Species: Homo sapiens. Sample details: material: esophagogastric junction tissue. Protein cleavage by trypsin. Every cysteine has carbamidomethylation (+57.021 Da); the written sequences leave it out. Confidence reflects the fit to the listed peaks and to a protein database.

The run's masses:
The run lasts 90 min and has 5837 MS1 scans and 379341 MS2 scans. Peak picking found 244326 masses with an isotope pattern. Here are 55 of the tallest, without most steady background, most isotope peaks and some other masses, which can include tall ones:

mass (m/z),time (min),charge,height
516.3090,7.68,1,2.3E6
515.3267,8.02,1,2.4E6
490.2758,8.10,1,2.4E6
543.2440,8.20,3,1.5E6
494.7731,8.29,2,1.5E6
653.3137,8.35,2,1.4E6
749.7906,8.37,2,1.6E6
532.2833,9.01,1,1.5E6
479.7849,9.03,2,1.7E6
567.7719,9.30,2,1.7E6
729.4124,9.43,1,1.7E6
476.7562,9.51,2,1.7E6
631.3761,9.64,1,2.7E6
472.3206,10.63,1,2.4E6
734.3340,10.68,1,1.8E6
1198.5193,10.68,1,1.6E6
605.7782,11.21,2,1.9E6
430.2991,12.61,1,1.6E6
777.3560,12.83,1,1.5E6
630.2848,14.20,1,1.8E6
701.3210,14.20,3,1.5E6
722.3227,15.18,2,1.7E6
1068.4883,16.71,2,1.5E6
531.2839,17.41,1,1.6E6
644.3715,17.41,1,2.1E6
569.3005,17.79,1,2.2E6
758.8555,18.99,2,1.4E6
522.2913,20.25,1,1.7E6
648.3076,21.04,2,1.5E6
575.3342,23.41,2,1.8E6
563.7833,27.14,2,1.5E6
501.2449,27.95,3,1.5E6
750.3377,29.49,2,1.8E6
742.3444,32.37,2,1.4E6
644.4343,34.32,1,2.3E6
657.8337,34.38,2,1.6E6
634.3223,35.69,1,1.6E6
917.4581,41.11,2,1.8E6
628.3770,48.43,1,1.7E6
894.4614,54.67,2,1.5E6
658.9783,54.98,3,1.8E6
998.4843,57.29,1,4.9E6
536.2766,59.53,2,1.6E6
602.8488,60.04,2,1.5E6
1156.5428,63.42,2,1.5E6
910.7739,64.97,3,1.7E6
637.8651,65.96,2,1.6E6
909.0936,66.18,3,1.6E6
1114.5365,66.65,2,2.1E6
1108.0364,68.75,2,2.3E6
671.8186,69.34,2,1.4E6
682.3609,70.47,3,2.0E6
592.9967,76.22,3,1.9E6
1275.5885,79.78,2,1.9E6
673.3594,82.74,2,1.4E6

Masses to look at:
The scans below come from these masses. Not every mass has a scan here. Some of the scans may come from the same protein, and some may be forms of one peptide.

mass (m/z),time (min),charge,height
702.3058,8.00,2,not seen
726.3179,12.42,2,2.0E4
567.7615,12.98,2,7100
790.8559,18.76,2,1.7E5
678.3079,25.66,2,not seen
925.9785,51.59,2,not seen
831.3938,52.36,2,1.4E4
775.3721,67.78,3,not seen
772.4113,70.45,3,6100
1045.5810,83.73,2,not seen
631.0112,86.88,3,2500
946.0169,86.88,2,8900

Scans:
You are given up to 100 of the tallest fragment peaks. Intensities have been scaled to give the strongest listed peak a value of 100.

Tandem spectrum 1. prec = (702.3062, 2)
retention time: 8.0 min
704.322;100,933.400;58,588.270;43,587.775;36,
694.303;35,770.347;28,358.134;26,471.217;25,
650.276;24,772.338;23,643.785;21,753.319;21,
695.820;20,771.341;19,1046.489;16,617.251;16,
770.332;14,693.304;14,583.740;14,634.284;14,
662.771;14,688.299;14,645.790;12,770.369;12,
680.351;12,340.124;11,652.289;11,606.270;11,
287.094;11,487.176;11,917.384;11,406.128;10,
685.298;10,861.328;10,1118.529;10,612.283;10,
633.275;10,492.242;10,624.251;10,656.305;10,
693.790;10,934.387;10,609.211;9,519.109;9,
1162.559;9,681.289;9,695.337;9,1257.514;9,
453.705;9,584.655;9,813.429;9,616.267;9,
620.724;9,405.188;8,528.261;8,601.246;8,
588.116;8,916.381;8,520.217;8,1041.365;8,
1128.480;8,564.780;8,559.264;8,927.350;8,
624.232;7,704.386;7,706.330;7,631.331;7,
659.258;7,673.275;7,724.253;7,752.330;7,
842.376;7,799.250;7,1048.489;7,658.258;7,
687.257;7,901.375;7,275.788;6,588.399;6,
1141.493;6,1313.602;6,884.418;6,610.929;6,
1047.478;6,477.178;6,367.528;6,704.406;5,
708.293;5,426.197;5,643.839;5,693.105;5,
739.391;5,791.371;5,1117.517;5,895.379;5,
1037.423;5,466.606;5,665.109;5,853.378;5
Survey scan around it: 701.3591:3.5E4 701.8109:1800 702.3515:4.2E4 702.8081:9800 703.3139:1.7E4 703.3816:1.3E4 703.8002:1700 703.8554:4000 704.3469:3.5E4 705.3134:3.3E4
Annotation: 633.275 (y5), 770.347 (y6 +H), 933.400 (y7 +Y), 1046.489 (y8 +L), 1117.517 (y9 +A), 559.264 (y9++), 587.775 (y10++ +G), 287.094 (b3 +NDG), 358.134 (b4 +A), 471.217 (b5 +L), 634.284 (b6 +Y), 771.341 (b7 +H), 1128.480 (b10 +NNE), 1257.514 (b11 +E), 752.330 (y6-H2O), 916.381 (y7-NH3), 340.124 (b4-H2O), 616.267 (b6-H2O), 617.251 (b6-NH3), 753.319 (b7-H2O), 693.304 (precursor-H2O++), 693.790 (precursor-NH3++), 487.176 (int NNEE)
Proposed sequence: NDGALYHNNEEK
P(correct): 0.99
Close rivals: none in contention
From: SPRY domain-containing protein 7 (SPRYD7, Q5W111)

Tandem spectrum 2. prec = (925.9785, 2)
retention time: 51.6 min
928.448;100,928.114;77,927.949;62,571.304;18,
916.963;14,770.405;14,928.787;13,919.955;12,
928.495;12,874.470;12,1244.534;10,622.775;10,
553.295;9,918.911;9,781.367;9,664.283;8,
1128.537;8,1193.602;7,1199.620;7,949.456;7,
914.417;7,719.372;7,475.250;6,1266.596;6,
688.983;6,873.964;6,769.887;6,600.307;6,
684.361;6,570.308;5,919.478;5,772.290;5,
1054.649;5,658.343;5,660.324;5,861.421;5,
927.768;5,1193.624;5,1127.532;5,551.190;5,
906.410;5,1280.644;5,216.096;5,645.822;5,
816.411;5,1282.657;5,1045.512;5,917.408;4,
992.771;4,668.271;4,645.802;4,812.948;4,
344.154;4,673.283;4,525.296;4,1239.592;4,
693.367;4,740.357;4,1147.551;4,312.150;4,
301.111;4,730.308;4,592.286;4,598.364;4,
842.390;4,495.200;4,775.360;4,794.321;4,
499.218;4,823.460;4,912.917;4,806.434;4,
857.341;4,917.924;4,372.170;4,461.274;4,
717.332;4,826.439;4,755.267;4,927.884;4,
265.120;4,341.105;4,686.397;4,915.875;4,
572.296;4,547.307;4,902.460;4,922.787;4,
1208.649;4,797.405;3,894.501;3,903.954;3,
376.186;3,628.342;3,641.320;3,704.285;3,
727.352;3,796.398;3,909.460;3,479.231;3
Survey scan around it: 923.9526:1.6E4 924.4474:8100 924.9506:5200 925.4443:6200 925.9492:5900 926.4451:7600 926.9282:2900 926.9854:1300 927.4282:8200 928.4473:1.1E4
Annotation: none
Proposed sequence: none found

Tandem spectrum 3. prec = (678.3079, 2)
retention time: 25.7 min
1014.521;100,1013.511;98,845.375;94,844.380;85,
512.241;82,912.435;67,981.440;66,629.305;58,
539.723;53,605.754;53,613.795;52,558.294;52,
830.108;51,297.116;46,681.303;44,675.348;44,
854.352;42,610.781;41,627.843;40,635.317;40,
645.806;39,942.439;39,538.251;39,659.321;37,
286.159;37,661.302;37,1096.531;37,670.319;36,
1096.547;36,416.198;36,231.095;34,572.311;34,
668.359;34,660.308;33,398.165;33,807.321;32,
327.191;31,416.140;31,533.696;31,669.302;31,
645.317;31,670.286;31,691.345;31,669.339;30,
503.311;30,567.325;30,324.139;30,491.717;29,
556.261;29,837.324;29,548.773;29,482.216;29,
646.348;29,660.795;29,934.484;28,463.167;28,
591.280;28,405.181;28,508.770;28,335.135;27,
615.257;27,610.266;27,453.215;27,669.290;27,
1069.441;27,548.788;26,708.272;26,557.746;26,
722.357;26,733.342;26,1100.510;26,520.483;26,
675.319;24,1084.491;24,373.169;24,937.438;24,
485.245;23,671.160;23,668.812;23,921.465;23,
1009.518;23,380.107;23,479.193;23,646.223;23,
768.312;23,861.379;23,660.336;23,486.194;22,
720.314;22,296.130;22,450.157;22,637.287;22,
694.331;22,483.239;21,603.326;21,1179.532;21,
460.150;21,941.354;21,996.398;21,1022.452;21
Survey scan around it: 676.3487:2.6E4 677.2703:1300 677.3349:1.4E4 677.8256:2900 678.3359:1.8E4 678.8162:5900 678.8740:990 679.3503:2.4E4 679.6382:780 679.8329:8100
Annotation: 610.266 (y5), 681.303 (y6 +A), 844.380 (y7 +Y), 981.440 (y8 +H), 591.280 (y10++ +SL), 512.241 (b5), 675.319 (b6 +Y), 669.302 (precursor-H2O++)
Proposed sequence: SSSLHYAACFGR
P(correct): 0.65
Close rivals: none in contention
From: E3 ubiquitin-protein ligase HECTD1 (HECTD1, Q9ULT8), if the peptide is right

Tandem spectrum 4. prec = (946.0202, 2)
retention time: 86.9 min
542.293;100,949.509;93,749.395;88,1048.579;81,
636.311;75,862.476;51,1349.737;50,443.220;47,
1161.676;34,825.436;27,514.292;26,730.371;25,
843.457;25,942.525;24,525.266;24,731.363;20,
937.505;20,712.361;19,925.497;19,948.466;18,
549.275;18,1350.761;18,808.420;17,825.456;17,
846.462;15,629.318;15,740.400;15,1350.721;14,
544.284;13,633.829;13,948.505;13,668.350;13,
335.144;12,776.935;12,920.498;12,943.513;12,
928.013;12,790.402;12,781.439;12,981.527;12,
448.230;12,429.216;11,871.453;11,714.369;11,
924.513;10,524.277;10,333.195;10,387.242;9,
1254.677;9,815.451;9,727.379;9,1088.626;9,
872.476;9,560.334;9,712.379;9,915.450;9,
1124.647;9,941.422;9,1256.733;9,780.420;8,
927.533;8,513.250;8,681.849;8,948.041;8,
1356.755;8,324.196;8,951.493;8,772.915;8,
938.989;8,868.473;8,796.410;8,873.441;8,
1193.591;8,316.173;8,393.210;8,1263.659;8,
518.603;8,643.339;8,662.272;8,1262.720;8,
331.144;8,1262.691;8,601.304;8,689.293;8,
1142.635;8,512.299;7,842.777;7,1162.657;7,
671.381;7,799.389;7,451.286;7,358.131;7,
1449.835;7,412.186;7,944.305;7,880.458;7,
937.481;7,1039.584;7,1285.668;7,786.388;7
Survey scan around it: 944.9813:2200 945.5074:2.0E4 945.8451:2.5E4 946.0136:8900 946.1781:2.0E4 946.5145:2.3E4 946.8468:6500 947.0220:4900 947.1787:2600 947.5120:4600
Annotation: 335.144 (y2 +CR), 448.230 (y3 +L), 549.275 (y4 +T), 636.311 (y5 +S), 749.395 (y6 +L), 862.476 (y7 +L), 949.509 (y8 +S), 1048.579 (y9 +V), 1161.676 (y10 +I), 1262.720 (y11 +T), 1349.737 (y12 +S), 443.220 (b4), 542.293 (b5 +V), 629.318 (b6 +S), 730.371 (b7 +T), 843.457 (b8 +I), 942.525 (b9 +V), 1142.635 (b11 +SL), 780.420 (y14-NH3++), 880.458 (y16-H2O++), 524.277 (b5-H2O), 525.266 (b5-NH3), 712.361 (b7-H2O), 825.456 (b8-H2O), 924.513 (b9-H2O), 925.497 (b9-NH3), 1124.647 (b11-H2O), 514.292 (a5), 937.505 (precursor-NH3++)
Proposed sequence: LSNQVSTIVSLLSTLCR
P(correct): 0.99
Close rivals: none in contention
From: E3 ubiquitin-protein ligase HECTD1 (HECTD1, Q9ULT8)

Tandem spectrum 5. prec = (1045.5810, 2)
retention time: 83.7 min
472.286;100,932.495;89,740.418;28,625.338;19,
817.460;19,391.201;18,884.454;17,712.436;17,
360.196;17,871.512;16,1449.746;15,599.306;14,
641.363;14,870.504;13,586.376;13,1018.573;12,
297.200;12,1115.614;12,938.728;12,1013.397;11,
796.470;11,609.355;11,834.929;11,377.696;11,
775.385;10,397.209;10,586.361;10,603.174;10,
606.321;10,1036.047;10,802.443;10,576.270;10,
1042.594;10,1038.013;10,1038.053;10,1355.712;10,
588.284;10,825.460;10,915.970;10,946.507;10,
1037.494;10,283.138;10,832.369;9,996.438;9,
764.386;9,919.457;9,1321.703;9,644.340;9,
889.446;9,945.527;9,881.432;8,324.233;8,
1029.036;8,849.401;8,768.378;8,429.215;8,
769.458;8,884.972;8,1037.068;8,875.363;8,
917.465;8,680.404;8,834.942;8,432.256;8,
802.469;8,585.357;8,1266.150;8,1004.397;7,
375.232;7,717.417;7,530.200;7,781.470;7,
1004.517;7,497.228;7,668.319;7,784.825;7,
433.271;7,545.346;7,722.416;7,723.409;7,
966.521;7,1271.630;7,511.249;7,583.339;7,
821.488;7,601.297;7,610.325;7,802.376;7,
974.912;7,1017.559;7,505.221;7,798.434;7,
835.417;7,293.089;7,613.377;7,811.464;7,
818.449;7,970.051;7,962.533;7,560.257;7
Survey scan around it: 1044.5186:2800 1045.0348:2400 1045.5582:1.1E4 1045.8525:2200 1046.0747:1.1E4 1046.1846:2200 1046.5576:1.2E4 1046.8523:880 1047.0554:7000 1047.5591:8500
Annotation: 375.232 (y3 +SIR), 472.286 (y4 +P), 817.460 (y7 +TML), 945.527 (y8 +Q), 1321.703 (y11 +TFQ), 1449.746 (y12 +Q), 932.495 (y16++), 324.233 (b3 +LLP), 769.458 (b7), 870.504 (b8 +T), 1017.559 (b9 +F), 1037.068 (precursor-NH3++), 429.215 (int MLPS), 644.340 (int PVFAQT)
Proposed sequence: LLPVFAQTFQQTMLPSIR
P(correct): 0.99
Close rivals: none in contention
From: E3 ubiquitin-protein ligase HECTD1 (HECTD1, Q9ULT8)

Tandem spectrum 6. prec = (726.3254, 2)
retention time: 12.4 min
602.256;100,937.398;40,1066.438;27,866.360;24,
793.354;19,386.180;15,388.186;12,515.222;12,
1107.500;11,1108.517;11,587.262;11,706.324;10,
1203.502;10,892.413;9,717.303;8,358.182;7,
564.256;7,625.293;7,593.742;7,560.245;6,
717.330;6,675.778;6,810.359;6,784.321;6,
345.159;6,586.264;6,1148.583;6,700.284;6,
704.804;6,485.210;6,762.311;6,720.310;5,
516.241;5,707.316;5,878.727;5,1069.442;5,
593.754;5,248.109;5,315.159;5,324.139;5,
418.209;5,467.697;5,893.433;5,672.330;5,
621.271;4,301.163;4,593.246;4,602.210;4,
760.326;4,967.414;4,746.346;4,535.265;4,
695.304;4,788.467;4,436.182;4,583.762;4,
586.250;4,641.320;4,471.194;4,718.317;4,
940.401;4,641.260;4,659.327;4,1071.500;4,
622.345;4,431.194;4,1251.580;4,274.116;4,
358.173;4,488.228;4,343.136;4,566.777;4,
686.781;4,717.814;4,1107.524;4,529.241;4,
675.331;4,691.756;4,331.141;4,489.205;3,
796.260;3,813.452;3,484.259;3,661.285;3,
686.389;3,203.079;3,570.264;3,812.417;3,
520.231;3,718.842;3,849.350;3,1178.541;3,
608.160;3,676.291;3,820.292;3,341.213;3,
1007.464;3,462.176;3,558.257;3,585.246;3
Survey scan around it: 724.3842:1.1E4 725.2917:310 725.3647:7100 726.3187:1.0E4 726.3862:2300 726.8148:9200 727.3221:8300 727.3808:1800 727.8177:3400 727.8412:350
Annotation: 706.324 (y7), 793.354 (y8 +S), 892.413 (y9 +V), 1107.500 (y12 +GGT), 1178.541 (y13 +A), 625.293 (y14++ +A), 274.116 (b3 +MAA), 345.159 (b4 +A), 560.245 (b7 +GGT), 659.327 (b8 +V), 746.346 (b9 +S), 488.228 (y10-H2O++), 717.330 (precursor-H2O++), 717.814 (precursor-NH3++), 718.317 (precursor-NH3++ iso1)
Proposed sequence: MAAAGGTVSGPSSACK
P(correct): 0.55
Close rivals: none in contention
From: E3 ubiquitin-protein ligase HECTD1 (HECTD1, Q9ULT8), if the peptide is right

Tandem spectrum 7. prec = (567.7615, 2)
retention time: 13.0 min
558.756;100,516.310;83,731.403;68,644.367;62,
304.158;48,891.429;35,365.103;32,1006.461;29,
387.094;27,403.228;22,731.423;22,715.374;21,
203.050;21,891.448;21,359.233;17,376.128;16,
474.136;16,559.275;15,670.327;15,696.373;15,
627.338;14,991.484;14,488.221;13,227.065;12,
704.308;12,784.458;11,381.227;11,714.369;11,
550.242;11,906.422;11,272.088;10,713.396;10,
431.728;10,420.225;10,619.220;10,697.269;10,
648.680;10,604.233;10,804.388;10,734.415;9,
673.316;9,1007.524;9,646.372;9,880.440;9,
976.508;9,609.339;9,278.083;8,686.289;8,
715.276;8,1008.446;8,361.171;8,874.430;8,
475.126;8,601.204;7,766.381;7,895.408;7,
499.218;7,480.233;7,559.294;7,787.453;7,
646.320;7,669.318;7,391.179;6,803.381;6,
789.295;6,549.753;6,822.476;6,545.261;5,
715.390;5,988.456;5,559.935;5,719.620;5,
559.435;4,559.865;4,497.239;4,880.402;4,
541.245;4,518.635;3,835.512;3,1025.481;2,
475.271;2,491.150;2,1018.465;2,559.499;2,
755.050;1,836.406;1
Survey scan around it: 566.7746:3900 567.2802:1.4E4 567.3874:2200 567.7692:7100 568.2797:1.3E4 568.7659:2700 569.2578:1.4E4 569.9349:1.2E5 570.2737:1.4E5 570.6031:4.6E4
Annotation: 304.158 (y2 +ER), 403.228 (y3 +V), 516.310 (y4 +L), 644.367 (y5 +Q), 731.403 (y6 +S), 891.429 (y7 +C), 1006.461 (y8 +D), 491.150 (b4), 619.220 (b5 +Q), 627.338 (y5-NH3), 713.396 (y6-H2O), 714.369 (y6-NH3), 988.456 (y8-H2O), 227.065 (b2-NH3), 387.094 (b3-NH3), 474.136 (b4-NH3), 601.204 (b5-H2O), 715.276 (b6-NH3), 376.128 (a3), 558.756 (precursor-H2O++)
Proposed sequence: QDCSQLVER
P(correct): 0.99
Close rivals: none in contention
From: E3 ubiquitin-protein ligase HECTD1 (HECTD1, Q9ULT8)

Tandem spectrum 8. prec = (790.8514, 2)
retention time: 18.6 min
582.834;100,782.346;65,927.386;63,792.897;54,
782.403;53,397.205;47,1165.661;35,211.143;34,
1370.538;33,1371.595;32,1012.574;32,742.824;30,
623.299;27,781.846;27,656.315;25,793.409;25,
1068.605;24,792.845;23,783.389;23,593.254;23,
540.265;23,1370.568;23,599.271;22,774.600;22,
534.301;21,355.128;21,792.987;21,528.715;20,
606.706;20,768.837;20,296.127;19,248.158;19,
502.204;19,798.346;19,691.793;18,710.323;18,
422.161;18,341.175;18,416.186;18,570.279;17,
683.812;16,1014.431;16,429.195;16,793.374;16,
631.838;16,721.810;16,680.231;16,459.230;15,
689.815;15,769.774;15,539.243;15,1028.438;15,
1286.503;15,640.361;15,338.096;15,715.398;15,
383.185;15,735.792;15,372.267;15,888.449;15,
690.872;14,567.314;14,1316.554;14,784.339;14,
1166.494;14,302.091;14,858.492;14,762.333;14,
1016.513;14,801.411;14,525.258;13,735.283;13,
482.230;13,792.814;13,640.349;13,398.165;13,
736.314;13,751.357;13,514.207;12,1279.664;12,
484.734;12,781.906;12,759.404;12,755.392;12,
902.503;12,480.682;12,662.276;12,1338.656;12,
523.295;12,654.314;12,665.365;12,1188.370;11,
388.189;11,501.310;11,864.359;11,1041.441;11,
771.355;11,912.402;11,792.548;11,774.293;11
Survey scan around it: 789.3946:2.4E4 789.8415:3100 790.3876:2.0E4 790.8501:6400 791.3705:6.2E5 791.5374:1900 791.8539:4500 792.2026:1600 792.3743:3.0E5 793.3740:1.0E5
Annotation: 248.158 (y2 +TK), 540.265 (y4 +YE), 798.346 (y6 +EE), 927.386 (y7 +E), 528.715 (y8++ +E), 1370.568 (y11 +GEQ), 211.143 (b2 +PI), 397.205 (b4 +GE), 525.258 (b5 +Q), 654.314 (b6 +E), 912.402 (b8 +EE), 1041.441 (b9 +E), 1166.494 (y9-H2O), 781.846 (precursor-H2O++), 782.346 (precursor-NH3++)
Proposed sequence: PIGEQEEEEYETK
P(correct): 0.99
Close rivals: none in contention
From: E3 ubiquitin-protein ligase HECTD1 (HECTD1, Q9ULT8)

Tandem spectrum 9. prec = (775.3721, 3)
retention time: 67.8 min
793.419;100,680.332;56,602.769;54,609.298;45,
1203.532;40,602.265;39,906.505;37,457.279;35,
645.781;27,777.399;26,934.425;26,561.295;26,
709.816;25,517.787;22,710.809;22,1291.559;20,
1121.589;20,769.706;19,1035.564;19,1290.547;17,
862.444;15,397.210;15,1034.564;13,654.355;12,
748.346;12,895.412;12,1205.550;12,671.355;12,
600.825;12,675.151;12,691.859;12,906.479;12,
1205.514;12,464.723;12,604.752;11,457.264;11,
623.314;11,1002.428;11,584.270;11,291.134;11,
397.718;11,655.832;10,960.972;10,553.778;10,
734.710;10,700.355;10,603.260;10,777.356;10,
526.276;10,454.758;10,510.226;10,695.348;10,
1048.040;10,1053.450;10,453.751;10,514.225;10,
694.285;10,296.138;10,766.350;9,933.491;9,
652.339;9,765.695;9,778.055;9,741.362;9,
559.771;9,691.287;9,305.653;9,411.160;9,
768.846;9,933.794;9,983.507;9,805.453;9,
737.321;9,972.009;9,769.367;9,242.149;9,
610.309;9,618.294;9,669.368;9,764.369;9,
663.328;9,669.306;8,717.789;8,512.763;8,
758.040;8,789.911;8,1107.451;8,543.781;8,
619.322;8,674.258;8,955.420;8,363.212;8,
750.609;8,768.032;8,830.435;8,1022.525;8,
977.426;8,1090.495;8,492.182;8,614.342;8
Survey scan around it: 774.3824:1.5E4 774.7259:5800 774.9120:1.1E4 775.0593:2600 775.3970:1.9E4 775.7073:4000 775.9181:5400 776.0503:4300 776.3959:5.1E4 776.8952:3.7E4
Annotation: 457.279 (y4), 748.346 (y6 +MC), 934.425 (y7 +W), 1203.532 (y10 +PGD), 602.265 (y10++), 1290.547 (y11 +S), 645.781 (y11++), 709.816 (y12++ +Q), 766.350 (y13++ +L), 411.160 (b4), 510.226 (b5 +V), 609.298 (b6 +V), 680.332 (b7 +A), 793.419 (b8 +I), 397.210 (b8++), 906.505 (b9 +L), 453.751 (b9++), 1034.564 (b10 +Q), 517.787 (b10++), 1121.589 (b11 +S), 561.295 (b11++), 600.825 (b12-H2O++), 652.339 (a7), 769.367 (precursor-H2O+++), 769.706 (precursor-NH3+++), 242.149 (int LQ), 602.769 (y10++ iso1), 1291.559 (y11 iso1)
Proposed sequence: GHSEVVAILQSPGDWMCPVNK
P(correct): 0.99
Close rivals: none in contention
From: E3 ubiquitin-protein ligase HECTD1 (HECTD1, Q9ULT8)

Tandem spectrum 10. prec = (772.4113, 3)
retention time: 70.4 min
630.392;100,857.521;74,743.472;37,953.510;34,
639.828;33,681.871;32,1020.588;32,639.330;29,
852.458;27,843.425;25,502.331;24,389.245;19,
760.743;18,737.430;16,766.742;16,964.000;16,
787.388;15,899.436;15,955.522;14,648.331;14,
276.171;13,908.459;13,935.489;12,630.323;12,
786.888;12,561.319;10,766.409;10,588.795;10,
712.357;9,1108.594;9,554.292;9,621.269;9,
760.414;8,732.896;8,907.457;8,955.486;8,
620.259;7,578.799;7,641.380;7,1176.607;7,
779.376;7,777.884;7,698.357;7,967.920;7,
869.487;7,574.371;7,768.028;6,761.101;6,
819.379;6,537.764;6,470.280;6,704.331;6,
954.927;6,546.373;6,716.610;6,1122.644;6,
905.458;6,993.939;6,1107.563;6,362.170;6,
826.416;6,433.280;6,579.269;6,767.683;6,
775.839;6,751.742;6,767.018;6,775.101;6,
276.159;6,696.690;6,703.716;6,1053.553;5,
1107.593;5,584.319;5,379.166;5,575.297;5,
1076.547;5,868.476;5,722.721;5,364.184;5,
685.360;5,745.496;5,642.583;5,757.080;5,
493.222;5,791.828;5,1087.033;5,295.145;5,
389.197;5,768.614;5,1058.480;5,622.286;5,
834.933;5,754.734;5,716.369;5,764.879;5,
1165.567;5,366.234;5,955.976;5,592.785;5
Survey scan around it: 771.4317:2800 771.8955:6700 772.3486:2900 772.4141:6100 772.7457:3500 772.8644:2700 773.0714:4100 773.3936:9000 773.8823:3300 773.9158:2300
Annotation: 276.171 (y2 +TR), 389.245 (y3 +L), 502.331 (y4 +I), 630.392 (y5 +Q), 743.472 (y6 +L), 857.521 (y7 +N), 1020.588 (y8 +Y), 561.319 (y9++ +T), 681.871 (y12++ +PGS), 574.371 (b5), 737.430 (b6 +Y), 852.458 (b7 +D), 953.510 (b8 +T), 1107.593 (b10 +PG), 554.292 (b10++), 648.331 (b12++ +ST), 786.888 (b14++ +YN), 843.425 (b15++ +L), 907.457 (b16++ +Q), 964.000 (b17++ +I), 935.489 (b8-H2O), 1176.607 (b11-H2O), 588.795 (b11-H2O++), 639.330 (b12-H2O++), 777.884 (b14-H2O++), 834.933 (b15-NH3++), 955.486 (b17-NH3++), 546.373 (a5), 766.409 (precursor-H2O+++), 766.742 (precursor-NH3+++), 639.828 (b12-H2O++ iso1), 787.388 (b14++ iso1)
Proposed sequence: LPLHLYDTPGSTYNLQILTR
P(correct): 0.99
Close rivals: none in contention
From: E3 ubiquitin-protein ligase HECTD1 (HECTD1, Q9ULT8)

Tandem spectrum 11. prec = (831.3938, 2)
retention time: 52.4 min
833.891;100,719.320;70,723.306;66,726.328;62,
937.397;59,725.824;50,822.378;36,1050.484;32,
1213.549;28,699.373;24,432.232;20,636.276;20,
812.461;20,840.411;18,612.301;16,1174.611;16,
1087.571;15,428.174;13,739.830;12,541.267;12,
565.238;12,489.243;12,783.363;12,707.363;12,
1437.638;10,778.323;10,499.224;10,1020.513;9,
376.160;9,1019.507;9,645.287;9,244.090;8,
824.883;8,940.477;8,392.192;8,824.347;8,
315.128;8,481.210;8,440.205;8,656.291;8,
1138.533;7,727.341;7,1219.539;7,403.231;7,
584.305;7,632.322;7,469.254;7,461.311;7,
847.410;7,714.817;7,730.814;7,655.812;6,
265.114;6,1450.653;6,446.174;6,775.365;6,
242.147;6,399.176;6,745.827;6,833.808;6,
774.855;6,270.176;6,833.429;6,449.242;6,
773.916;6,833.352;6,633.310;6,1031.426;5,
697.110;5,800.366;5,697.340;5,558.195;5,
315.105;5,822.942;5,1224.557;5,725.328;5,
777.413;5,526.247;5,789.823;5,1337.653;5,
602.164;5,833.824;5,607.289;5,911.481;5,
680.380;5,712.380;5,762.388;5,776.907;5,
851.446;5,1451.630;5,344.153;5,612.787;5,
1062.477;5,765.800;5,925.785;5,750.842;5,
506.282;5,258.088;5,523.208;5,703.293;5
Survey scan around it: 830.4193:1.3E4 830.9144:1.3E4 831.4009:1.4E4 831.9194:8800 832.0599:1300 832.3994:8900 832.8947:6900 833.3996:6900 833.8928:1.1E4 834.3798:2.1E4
Annotation: 565.238 (y4), 636.276 (y5 +A), 723.306 (y6 +S), 822.378 (y7 +V), 937.397 (y8 +D), 1050.484 (y9 +L), 1213.549 (y10 +Y), 449.242 (b4), 612.301 (b5 +Y), 840.411 (b7 +LD), 730.814 (y12-NH3++), 584.305 (a5), 541.267 (int ITYY)
Proposed sequence: AITYYLDVSAECTR
P(correct): 0.99
Close rivals: none in contention
From: E3 ubiquitin-protein ligase HECTD1 (HECTD1, Q9ULT8)

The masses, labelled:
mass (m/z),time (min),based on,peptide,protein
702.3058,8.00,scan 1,NDGALYHNNEEK,SPRYD7
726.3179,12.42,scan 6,MAAAGGTVSGPSSACK (uncertain),"HECTD1, if the peptide is right"
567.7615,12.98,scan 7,QDCSQLVER,HECTD1
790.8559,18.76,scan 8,PIGEQEEEEYETK,HECTD1
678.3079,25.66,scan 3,SSSLHYAACFGR (uncertain),"HECTD1, if the peptide is right"
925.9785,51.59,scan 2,unassigned,-
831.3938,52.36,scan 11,AITYYLDVSAECTR,HECTD1
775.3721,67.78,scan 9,GHSEVVAILQSPGDWMCPVNK,HECTD1
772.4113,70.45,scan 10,LPLHLYDTPGSTYNLQILTR,HECTD1
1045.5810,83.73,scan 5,LLPVFAQTFQQTMLPSIR,HECTD1
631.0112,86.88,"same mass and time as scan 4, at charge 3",LSNQVSTIVSLLSTLCR,HECTD1
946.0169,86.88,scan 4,LSNQVSTIVSLLSTLCR,HECTD1

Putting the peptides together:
- Scans 4, 5, 7, 8, 9, 10 and 11: 7 peptides of E3 ubiquitin-protein ligase HECTD1 (HECTD1, Q9ULT8). These scans cover residues 77-90, 272-288, 471-491, 524-541, 934-942, 978-997 and 1742-1754 of its 2610 residues. Scans 3 and 6 may belong here too.